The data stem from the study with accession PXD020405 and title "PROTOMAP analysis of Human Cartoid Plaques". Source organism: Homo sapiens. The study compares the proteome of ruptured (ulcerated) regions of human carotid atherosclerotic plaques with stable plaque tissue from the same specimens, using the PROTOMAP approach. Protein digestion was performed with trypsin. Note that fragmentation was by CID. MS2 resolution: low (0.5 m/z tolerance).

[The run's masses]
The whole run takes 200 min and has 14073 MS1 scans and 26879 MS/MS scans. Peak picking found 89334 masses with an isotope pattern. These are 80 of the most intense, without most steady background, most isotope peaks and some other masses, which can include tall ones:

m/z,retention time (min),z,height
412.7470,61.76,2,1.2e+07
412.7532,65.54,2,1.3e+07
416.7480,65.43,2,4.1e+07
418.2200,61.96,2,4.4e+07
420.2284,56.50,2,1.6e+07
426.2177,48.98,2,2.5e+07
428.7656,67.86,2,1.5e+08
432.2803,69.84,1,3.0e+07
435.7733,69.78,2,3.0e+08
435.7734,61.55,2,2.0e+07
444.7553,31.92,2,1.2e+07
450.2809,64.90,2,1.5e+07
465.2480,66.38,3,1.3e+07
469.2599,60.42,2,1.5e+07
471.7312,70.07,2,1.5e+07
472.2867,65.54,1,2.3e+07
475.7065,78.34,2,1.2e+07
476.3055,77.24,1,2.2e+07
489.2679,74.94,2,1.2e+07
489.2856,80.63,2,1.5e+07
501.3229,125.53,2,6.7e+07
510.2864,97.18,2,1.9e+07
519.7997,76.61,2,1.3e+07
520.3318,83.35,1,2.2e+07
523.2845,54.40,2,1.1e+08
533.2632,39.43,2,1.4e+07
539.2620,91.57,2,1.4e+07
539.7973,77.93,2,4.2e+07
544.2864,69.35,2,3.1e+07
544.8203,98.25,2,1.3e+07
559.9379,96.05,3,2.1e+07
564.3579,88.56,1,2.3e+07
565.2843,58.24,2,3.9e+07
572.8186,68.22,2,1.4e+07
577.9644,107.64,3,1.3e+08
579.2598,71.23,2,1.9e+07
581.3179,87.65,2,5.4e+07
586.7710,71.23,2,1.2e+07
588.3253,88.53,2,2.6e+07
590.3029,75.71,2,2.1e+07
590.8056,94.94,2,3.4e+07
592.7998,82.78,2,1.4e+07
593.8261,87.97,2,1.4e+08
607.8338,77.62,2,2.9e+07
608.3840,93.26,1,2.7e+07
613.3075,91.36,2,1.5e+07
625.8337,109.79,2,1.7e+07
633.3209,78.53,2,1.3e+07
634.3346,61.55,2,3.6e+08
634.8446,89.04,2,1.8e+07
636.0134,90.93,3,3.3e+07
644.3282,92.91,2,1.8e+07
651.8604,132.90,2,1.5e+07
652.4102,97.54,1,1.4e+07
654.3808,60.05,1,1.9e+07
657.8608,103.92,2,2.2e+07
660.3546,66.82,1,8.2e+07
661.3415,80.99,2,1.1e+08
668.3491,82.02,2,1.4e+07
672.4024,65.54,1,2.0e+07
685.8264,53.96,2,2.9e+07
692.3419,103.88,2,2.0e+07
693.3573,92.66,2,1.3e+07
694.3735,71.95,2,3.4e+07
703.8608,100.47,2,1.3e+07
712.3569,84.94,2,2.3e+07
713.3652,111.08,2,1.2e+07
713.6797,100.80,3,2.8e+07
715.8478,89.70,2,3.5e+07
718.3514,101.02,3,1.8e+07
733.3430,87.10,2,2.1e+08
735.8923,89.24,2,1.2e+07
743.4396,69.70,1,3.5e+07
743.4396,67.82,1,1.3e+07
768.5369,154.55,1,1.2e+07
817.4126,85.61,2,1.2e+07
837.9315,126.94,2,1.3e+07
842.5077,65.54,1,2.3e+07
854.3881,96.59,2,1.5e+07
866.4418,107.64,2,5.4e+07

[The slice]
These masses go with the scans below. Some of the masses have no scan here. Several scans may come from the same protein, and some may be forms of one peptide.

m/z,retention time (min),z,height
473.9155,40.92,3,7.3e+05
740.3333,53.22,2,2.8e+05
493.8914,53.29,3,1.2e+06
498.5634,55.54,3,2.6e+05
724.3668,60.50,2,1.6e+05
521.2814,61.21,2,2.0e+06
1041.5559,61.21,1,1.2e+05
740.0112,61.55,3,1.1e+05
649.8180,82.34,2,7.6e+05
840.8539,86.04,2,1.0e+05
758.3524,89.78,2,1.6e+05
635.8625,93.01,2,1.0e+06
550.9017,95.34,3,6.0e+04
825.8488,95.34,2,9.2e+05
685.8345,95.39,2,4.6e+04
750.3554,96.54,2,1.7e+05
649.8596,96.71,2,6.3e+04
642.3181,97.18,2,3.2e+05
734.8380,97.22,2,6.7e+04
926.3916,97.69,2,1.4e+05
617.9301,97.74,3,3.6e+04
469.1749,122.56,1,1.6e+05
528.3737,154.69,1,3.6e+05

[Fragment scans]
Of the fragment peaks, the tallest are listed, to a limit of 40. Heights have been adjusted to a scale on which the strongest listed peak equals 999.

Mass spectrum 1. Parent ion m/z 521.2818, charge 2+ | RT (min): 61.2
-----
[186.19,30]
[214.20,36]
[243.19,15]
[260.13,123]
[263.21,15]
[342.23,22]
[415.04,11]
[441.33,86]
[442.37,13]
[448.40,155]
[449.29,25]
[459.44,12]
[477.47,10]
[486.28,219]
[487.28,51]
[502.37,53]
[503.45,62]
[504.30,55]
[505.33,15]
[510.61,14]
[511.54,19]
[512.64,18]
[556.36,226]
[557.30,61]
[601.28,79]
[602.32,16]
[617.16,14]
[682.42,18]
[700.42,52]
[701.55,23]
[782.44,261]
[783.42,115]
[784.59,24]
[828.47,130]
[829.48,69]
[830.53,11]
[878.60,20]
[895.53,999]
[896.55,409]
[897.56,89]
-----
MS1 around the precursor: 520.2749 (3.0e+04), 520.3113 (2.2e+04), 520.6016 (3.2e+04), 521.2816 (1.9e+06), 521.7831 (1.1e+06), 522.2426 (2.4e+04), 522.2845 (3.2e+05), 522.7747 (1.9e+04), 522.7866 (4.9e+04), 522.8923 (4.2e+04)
Peak assignments: 486.28 y4, 601.28 y5 +N(deam), 700.42 y6 +V, 342.23 b3 +VLE, 441.33 b4 +V, 556.36 b5 +N(deam), 895.53 b8 +PQN, 442.37 b4 13C, 487.28 y4 13C, 557.30 b5 13C, 602.32 y5 13C, 701.55 y6 13C, 896.55 b8 13C
Sequence: VLEVN(deam)PQNK - good, 95%
Source protein: Peptidyl-prolyl cis-trans isomerase FKBP5 (FKBP5, Q13451)

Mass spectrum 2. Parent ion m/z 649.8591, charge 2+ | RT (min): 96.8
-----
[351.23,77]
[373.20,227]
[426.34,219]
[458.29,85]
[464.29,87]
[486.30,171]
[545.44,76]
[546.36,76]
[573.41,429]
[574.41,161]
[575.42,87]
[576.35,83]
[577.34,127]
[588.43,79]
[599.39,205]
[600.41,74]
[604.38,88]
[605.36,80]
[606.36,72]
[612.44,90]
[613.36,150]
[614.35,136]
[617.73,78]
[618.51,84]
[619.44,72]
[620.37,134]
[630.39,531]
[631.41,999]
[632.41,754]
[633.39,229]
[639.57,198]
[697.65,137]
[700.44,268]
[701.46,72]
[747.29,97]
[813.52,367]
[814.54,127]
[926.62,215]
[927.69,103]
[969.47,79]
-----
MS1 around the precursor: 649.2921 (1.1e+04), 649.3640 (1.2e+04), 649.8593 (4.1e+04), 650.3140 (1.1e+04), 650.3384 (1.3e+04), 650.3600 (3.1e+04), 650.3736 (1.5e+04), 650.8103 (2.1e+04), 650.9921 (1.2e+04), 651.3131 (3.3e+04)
Peak assignments: 813.52 y8, 926.62 y9 +I, 373.20 b3 +(fo)-NVM, 486.30 b4 +I, 458.29 a4, 599.39 b5 or y6, 700.44 y7 or b6, 927.69 y9 13C
Sequence: (fo)-NVMILTNPVAAK - tentative, 40%; else none of these - tentative, 60%
Source protein: Testin (TES, Q9UGI8), if the peptide is right

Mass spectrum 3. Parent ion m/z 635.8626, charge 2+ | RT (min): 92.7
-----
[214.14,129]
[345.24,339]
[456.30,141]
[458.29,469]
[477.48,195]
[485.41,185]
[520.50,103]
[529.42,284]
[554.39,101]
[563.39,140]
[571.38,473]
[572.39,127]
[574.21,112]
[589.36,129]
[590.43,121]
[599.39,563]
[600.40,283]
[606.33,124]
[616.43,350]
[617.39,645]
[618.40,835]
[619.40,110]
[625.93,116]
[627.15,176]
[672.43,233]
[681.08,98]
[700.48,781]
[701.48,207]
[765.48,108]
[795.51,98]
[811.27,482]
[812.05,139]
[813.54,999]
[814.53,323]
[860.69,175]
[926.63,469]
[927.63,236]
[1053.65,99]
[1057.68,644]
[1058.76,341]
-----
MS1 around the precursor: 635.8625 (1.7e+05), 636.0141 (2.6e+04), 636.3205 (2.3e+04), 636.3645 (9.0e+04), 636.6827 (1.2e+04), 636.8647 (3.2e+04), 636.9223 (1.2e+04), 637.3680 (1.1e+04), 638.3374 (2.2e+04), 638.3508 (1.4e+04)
Peak assignments: 485.41 y5, 599.39 y6 +N, 700.48 y7 +T, 813.54 y8 +L, 926.63 y9 +I, 1057.68 y10 +M, 529.42 y10(2+), 214.14 b2 +NV, 345.24 b3 +M, 458.29 b4 +I, 571.38 b5 +L, 672.43 b6 +T, 1053.65 b10, 795.51 y8-18, 520.50 y10-18(2+), 554.39 b5-17, 627.15 precursor-18(2+), 572.39 b5 13C, 600.40 y6 13C, 701.48 y7 13C, 814.53 y8 13C, 927.63 y9 13C, 1058.76 y10 13C
Sequence: NVMILTNPVAAK - firm, 99%
Source protein: Testin (TES, Q9UGI8)

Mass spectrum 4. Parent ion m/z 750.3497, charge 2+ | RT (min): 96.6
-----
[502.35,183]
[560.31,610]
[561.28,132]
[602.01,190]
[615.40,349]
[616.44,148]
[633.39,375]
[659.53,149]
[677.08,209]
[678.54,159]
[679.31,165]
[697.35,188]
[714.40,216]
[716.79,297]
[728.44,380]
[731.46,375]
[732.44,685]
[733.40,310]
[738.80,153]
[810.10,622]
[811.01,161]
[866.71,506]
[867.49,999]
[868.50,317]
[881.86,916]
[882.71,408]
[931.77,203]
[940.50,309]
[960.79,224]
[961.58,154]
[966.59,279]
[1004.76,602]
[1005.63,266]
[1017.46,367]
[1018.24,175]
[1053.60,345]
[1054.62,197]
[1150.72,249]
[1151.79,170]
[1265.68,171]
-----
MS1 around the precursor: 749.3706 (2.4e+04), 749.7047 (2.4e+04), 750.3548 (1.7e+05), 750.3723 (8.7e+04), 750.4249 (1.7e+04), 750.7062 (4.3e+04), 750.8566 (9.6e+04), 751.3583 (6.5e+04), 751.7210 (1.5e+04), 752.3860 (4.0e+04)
Peak assignments: 560.31 y5, 697.35 y6 +H, 867.49 y8 +IG, 966.59 y9 +V, 1053.60 y10 +S, 633.39 b6, 940.50 b9 +IGH, 1150.72 b11 +PI, 1265.68 b12 +D, 677.08 b13(2+) +S, 679.31 y6-18, 615.40 b6-18, 728.44 b7-18, 561.28 y5 13C, 616.44 b6-18 13C, 868.50 y8 13C, 1054.62 y10 13C, 1151.79 b11 13C
Sequence: MSDLSVIGHPIDSE - good, 90%
Source protein: Versican core protein (VCAN, P13611)

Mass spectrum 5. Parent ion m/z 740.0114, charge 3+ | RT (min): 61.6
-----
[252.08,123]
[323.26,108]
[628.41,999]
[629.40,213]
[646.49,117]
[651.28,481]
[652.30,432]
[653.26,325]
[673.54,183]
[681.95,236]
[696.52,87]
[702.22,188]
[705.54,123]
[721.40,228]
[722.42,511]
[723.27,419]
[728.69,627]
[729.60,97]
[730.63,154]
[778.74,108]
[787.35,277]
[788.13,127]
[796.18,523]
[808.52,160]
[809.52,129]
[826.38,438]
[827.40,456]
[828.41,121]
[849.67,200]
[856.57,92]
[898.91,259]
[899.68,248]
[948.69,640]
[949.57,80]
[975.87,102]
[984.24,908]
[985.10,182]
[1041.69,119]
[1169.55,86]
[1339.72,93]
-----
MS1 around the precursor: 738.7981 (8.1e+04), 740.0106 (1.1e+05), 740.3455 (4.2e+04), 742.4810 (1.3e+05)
Peak assignments: 628.41 y5, 856.57 y7 +ID, 1041.69 y9 +NA, 705.54 y12(2+) +GC(pam)H, 849.67 y14(2+) +C(cam)Q, 898.91 y15(2+) +V, 948.69 y16(2+) +V, 984.24 y17(2+) +A, 702.22 y18(3+) +H, 252.08 b2 +NH, 323.26 b3 +A, 646.49 b11(2+), 681.95 b12(2+) +A, 796.18 b14(2+) +ID, 629.40 y5 13C
Sequence: NHAVVC(cam)QGC(pam)HNAIDPEVQR - fair, 70%; else none of these - speculative, 30%
Source protein: Testin (TES, Q9UGI8), if the peptide is right

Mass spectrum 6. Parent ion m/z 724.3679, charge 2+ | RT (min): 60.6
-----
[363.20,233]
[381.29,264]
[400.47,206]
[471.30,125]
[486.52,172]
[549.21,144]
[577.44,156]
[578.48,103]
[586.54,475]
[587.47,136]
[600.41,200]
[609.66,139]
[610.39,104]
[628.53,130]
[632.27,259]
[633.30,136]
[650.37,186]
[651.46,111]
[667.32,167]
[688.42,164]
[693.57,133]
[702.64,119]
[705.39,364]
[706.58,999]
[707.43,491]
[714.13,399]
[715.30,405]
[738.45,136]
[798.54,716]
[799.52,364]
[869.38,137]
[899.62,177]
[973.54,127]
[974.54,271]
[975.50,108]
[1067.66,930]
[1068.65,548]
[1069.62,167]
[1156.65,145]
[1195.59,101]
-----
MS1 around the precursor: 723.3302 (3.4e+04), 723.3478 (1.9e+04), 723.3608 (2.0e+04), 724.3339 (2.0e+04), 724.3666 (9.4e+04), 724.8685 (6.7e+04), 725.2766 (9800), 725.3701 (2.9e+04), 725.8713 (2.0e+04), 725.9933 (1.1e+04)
Peak assignments: 600.41 y5, 798.54 y7 +PT, 899.62 y8 +T, 1067.66 y10 +PA, 1195.59 y11 +Q, 381.29 b3 +(fo)-HSQ, 549.21 b5 +PA, 650.37 b6 +T, 363.20 b3-18, 632.27 b6-18, 715.30 precursor-18(2+), 799.52 y7 13C, 1068.65 y10 13C
Sequence: (fo)-HSQPATPTPLQSR - speculative, 35%; else none of these - fair, 65%
Source protein: PDZ and LIM domain protein 7 (PDLIM7, Q9NR12), if the peptide is right

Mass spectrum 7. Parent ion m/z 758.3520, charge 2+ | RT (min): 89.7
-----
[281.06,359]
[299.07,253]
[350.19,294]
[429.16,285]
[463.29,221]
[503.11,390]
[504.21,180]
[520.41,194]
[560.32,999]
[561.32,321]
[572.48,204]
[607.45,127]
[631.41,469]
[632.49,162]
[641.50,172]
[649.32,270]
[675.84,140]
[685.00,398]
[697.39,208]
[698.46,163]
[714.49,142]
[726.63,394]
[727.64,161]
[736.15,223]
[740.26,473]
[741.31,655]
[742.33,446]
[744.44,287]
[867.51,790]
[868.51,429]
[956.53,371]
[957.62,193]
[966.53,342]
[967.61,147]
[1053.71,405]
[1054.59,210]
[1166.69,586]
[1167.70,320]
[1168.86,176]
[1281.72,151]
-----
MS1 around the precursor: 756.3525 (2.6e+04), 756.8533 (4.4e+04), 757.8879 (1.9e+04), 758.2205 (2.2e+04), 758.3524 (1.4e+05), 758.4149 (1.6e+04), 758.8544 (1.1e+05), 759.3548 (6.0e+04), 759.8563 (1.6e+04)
Relative to scan 4, this peptide measures about 16.00 Da heavier. The peaks in common include scan 4's y5, y6, y8, y9 and y10. Shifted by that mass: scan 4's b6 to 649.32, b9 to 956.53.
Peak assignments: 560.32 y5, 697.39 y6 +H, 867.51 y8 +IG, 966.53 y9 +V, 1053.71 y10 +S, 1166.69 y11 +L, 649.32 b6, 956.53 b9 +IGH, 631.41 b6-18, 744.44 b7-18, 350.19 b3 or y3, 463.29 y4 or b4, 641.50 y12(2+) or b12(2+), 685.00 y13(2+) or b13(2+), 1281.72 y12 or b12, 561.32 y5 13C, 632.49 b6-18 13C, 868.51 y8 13C, 957.62 b9 13C, 967.61 y9 13C, 1054.59 y10 13C, 1167.70 y11 13C
Sequence: M(ox)SDLSVIGHPIDSE - firm, 99%
Source protein: Versican core protein (VCAN, P13611)

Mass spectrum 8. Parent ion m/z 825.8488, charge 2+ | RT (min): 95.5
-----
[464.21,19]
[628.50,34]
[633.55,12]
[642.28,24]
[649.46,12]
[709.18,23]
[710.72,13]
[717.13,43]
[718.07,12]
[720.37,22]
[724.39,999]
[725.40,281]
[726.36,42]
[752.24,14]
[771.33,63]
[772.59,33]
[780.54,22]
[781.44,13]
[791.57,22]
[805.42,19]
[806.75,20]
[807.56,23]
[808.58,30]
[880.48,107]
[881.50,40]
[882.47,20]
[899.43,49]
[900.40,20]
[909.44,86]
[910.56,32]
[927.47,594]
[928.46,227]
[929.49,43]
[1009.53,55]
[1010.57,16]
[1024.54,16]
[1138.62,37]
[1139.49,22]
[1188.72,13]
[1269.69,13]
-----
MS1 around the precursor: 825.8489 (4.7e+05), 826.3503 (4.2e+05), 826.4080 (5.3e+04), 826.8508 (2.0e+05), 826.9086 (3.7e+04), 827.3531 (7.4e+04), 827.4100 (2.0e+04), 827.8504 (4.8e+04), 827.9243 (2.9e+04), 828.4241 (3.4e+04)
Peak assignments: 724.39 y5, 880.48 y7 +GV, 1009.53 y8 +E, 1138.62 y9 +E, 642.28 b5, 771.33 b6 +E, 927.47 b8 +GV, 1024.54 b9 +P, 805.42 y6-18, 909.44 b8-18, 899.43 a8, 725.40 y5 13C, 881.50 y7 13C, 910.56 b8-18 13C, 928.46 b8 13C, 1010.57 y8 13C, 1139.49 y9 13C
Sequence: AFYMEEGVPYC(cam)ER - firm, 99%
Source protein: PDZ and LIM domain protein 7 (PDLIM7, Q9NR12)

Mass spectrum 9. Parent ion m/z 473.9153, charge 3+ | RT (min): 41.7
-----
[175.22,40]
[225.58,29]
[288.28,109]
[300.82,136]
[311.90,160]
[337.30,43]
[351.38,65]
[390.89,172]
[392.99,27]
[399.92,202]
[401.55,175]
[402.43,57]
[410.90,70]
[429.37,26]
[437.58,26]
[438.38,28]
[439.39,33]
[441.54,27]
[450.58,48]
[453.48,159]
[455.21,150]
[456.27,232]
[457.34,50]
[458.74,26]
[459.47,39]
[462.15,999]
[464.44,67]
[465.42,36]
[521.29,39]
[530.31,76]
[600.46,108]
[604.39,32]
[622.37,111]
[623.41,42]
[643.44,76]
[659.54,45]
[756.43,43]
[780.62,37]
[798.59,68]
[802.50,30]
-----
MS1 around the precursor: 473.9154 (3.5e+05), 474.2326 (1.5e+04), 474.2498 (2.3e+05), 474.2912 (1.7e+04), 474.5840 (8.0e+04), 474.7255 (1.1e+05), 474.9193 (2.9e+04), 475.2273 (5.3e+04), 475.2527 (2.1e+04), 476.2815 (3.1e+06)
Peak assignments: 175.22 y1 +R, 600.46 y5, 300.82 y5(2+), 798.59 y7 +PT, 399.92 y7(2+), 521.29 b5, 622.37 b6 +T, 311.90 b6(2+), 410.90 b8(2+) +PT, 459.47 b9(2+) +P, 390.89 y7-18(2+), 604.39 b6-18, 802.50 b8-18
Sequence: HSQPATPTPLQSR - firm, 99%
Source protein: PDZ and LIM domain protein 7 (PDLIM7, Q9NR12)

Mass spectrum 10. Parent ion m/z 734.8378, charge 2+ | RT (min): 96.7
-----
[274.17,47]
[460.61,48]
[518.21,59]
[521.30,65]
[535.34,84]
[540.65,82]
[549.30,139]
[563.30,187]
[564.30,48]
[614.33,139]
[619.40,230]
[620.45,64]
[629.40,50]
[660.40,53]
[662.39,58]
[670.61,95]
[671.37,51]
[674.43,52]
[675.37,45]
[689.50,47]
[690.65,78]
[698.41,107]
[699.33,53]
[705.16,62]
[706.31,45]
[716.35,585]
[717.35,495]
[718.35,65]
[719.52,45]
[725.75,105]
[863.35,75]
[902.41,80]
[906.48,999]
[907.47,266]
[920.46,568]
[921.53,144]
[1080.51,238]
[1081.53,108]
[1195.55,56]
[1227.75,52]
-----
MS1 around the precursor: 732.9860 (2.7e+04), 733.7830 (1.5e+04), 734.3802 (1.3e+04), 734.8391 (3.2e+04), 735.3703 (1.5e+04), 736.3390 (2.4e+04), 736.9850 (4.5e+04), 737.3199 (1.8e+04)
Peak assignments: 274.17 y2 +VR, 906.48 y7, 540.65 y8(2+) +C(pam), 1227.75 y9 +F, 614.33 y9(2+), 563.30 b5, 660.40 b6 +P, 1195.55 b10, 535.34 a5 or y4-17, 1080.51 y8 or b9, 725.75 precursor-18(2+), 564.30 b5 13C, 907.47 y7 13C
Sequence: GAIFC(pam)PPC(cam)YDVR - fair, 75%; else none of these - speculative, 25%
Source protein: PDZ and LIM domain protein 7 (PDLIM7, Q9NR12), if the peptide is right

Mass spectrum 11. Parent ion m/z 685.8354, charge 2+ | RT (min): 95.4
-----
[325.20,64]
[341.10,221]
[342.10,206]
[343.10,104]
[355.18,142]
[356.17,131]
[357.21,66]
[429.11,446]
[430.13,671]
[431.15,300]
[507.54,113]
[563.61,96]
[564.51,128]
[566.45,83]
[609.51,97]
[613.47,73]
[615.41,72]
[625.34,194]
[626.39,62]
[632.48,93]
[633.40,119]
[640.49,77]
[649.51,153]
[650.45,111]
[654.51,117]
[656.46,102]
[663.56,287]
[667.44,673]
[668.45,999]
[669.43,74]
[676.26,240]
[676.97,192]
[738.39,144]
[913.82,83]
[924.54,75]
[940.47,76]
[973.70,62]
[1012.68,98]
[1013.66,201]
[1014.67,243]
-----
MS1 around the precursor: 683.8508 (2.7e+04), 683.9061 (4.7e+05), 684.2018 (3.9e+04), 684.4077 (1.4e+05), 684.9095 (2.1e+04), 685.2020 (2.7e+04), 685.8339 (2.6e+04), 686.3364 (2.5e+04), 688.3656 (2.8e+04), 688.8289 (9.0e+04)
Relative to scan 4, the neutral mass is about 129.03 Da lighter. Shared peaks include that scan's b6 and b9. Shifted by that mass: that scan's y8 to 738.39 (y7 here), y10 to 924.54 (y9 here).
Peak assignments: 625.34 y6, 738.39 y7 +I, 924.54 y9 +SV, 633.40 b6, 940.47 b9 +IGH, 429.11 b4-18, 615.41 b6-18, 676.97 precursor-18(2+), 626.39 y6 13C
Sequence: MSDLSVIGHPIDS - tentative, 60%; else none of these - tentative, 40%
Source protein: Versican core protein (VCAN, P13611), if the peptide is right

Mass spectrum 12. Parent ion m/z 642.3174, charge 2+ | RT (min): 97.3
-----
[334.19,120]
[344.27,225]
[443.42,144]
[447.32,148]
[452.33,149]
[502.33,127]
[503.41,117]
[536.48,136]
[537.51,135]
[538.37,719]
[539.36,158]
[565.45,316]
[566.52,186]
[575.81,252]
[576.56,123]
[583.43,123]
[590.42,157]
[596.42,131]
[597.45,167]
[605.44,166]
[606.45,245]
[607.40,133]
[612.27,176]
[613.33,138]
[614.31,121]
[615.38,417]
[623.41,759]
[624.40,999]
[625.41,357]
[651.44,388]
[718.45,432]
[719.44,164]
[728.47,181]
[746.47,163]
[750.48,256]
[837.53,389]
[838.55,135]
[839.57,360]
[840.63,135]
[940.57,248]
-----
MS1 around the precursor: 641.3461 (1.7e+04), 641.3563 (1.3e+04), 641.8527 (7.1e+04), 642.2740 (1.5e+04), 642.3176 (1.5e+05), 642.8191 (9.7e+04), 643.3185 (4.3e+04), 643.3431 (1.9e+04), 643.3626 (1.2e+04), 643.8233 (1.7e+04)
Relative to scan 4, the neutral mass is about 216.06 Da lighter. Shared peaks include scan 4's b9. Shifted by that mass: that scan's y5 to 344.27 (y3 here), y8 to 651.44 (y6 here), y9 to 750.48 (y7 here), y10 to 837.53 (y8 here).
Peak assignments: 344.27 y3 +PID, 538.37 y5 +GH, 651.44 y6 +I, 750.48 y7 +V, 837.53 y8 +S, 334.19 b3 +MSD, 447.32 b4 +L, 746.47 b7 +SVI, 940.57 b9 +GH, 615.38 b6-18, 728.47 b7-18, 539.36 y5 13C, 838.55 y8 13C
Sequence: MSDLSVIGHPID - firm, 99%
Source protein: Versican core protein (VCAN, P13611)

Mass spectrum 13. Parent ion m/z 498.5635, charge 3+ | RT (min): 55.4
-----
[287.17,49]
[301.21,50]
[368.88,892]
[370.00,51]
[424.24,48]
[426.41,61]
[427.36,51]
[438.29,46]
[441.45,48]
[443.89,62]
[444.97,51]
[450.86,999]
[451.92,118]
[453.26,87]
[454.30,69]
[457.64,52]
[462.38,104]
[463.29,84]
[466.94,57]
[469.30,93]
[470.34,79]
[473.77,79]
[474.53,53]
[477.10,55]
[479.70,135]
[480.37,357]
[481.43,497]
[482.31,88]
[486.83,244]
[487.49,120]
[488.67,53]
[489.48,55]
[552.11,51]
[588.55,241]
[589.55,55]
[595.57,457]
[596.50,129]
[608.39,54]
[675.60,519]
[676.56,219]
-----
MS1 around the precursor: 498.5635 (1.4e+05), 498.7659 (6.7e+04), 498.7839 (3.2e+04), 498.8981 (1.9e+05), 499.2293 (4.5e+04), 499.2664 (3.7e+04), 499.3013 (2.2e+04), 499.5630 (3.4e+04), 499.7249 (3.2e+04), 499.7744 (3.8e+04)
Peak assignments: 608.39 y4, 595.57 y9(2+), 675.60 y10(2+) +C(cam), 450.86 y10(3+), 479.70 y11(3+) +S, 443.89 b8(2+), 287.17 b3-18
Sequence: GSC(cam)SRPQLC(cam)VC(pam)R - speculative, 35%; else none of these - fair, 65%
Source protein: Latent-transforming growth factor beta-binding protein 2 (LTBP2, Q14767), if the peptide is right

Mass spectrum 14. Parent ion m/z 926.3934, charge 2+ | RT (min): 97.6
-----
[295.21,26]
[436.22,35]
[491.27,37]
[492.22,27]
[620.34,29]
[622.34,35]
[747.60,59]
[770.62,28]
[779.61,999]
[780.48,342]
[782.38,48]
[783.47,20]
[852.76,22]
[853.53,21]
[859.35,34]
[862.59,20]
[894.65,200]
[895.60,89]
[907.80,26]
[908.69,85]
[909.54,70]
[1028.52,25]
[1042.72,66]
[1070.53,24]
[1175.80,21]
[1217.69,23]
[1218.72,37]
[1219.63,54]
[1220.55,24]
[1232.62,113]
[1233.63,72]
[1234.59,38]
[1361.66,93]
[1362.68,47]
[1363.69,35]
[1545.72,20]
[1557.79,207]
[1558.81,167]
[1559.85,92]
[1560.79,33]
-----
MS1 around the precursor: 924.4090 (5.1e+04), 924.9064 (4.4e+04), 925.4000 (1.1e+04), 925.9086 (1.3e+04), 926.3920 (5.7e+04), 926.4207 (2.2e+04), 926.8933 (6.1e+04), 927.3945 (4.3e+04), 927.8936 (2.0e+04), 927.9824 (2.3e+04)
Peak assignments: 436.22 y3 +EC(cam)K, 622.34 y5 +SV, 782.38 y6 +C(cam), 1028.52 y8 +VF, 1232.62 y10 +GM(ox), 1361.66 y11 +E, 1557.79 y13 +PV, 779.61 y13(2+), 295.21 b2 +FM(ox), 491.27 b4 +PV, 620.34 b5 +E, 1070.53 b9, 1545.72 b13, 783.47 y6 13C, 1233.63 y10 13C, 1362.68 y11 13C, 1558.81 y13 13C
Sequence: FM(ox)PVEGM(ox)VFC(cam)SVEC(cam)K - firm, 99%
Source protein: Testin (TES, Q9UGI8)

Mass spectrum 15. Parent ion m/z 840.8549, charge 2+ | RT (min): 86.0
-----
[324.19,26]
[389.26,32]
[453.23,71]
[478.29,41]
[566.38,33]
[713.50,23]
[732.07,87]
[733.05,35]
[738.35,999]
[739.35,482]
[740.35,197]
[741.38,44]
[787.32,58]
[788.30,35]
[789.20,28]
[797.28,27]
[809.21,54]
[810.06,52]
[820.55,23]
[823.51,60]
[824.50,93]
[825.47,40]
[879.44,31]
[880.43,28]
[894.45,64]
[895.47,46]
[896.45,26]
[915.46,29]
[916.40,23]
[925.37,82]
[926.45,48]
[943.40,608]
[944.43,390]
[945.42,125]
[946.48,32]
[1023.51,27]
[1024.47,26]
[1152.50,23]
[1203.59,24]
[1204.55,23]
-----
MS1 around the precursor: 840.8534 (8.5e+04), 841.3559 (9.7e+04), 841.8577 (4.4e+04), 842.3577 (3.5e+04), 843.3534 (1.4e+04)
Peak assignments: 478.29 y3 +C(pam)ER, 738.35 y5 +PY, 894.45 y7 +GV, 1023.51 y8 +E, 1152.50 y9 +E, 732.07 y11(2+) +YM(ox), 787.32 b6, 943.40 b8 +GV, 1203.59 b10 +PY, 925.37 b8-18, 915.46 a8, 739.35 y5 13C, 788.30 b6 13C, 895.47 y7 13C, 926.45 b8-18 13C, 944.43 b8 13C
Sequence: AFYM(ox)EEGVPYC(pam)ER - fair, 70%; else none of these - speculative, 30%
Source protein: PDZ and LIM domain protein 7 (PDLIM7, Q9NR12), if the peptide is right

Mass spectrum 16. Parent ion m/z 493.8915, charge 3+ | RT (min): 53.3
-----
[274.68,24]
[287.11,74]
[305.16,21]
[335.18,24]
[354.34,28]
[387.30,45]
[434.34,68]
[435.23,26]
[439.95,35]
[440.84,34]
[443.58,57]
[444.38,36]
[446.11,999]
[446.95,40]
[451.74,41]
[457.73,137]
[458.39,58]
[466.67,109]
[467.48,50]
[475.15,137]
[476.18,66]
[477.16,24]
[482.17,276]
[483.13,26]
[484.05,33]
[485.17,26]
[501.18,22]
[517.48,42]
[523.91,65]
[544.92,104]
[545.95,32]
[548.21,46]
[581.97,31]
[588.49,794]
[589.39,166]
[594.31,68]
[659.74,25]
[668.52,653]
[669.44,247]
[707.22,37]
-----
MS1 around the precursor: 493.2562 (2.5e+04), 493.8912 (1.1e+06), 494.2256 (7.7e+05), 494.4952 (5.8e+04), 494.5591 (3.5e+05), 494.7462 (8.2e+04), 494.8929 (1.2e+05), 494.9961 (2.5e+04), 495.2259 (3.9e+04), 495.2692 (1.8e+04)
Peak assignments: 335.18 y2 +C(cam)R, 434.34 y3 +V, 594.31 y4 +C(cam), 707.22 y5 +L, 466.67 y7(2+) +PQ, 544.92 y8(2+) +R, 588.49 y9(2+) +S, 668.52 y10(2+) +C(cam), 446.11 y10(3+), 475.15 y11(3+) +S, 305.16 b3 +GSC(cam), 548.21 b5 +SR, 287.11 b3-18, 435.23 y3 13C
Sequence: GSC(cam)SRPQLC(cam)VC(cam)R - firm, 99%
Source protein: Latent-transforming growth factor beta-binding protein 2 (LTBP2, Q14767)

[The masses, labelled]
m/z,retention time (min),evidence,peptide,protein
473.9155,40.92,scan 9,HSQPATPTPLQSR,PDLIM7
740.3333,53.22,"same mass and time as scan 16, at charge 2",GSC(cam)SRPQLC(cam)VC(cam)R,LTBP2
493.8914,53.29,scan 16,GSC(cam)SRPQLC(cam)VC(cam)R,LTBP2
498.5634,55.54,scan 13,GSC(cam)SRPQLC(cam)VC(pam)R (only a guess),"LTBP2, if the peptide is right"
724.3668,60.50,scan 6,(fo)-HSQPATPTPLQSR (only a guess),"PDLIM7, if the peptide is right"
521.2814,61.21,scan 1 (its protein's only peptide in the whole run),VLEVN(deam)PQNK,FKBP5 (rests on one peptide)
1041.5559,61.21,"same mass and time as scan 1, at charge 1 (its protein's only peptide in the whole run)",VLEVN(deam)PQNK,FKBP5 (rests on one peptide)
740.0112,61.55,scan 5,NHAVVC(cam)QGC(pam)HNAIDPEVQR (uncertain),"TES, if the peptide is right"
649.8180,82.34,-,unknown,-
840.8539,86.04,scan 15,AFYM(ox)EEGVPYC(pam)ER (uncertain),"PDLIM7, if the peptide is right"
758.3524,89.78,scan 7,M(ox)SDLSVIGHPIDSE,VCAN
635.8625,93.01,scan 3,NVMILTNPVAAK,TES
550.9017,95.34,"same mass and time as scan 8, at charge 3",AFYMEEGVPYC(cam)ER,PDLIM7
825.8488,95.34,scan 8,AFYMEEGVPYC(cam)ER,PDLIM7
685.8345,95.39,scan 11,MSDLSVIGHPIDS (uncertain),"VCAN, if the peptide is right"
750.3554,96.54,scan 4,MSDLSVIGHPIDSE,VCAN
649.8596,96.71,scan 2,(fo)-NVMILTNPVAAK (only a guess),"TES, if the peptide is right"
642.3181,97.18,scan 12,MSDLSVIGHPID,VCAN
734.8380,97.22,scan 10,GAIFC(pam)PPC(cam)YDVR (uncertain),"PDLIM7, if the peptide is right"
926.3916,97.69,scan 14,FM(ox)PVEGM(ox)VFC(cam)SVEC(cam)K,TES
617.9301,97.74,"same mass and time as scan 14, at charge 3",FM(ox)PVEGM(ox)VFC(cam)SVEC(cam)K,TES
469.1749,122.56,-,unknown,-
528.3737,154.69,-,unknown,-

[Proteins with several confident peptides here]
- Scans 3 and 14: 2 peptides of Testin (TES, Q9UGI8). These scans cover residues 90-101 and 403-417 of its 421 residues. Scans 2 and 5 may belong here too.
- Scans 4, 7 and 12: 2 peptides of Versican core protein (VCAN, P13611). These scans cover residues 1337-1350 of its 3396 residues. Scan 11 may belong here too.
- Scans 8 and 9: 2 peptides of PDZ and LIM domain protein 7 (PDLIM7, Q9NR12). These scans cover residues 246-258 and 378-390 of its 457 residues. Scans 6, 10 and 15 may belong here too.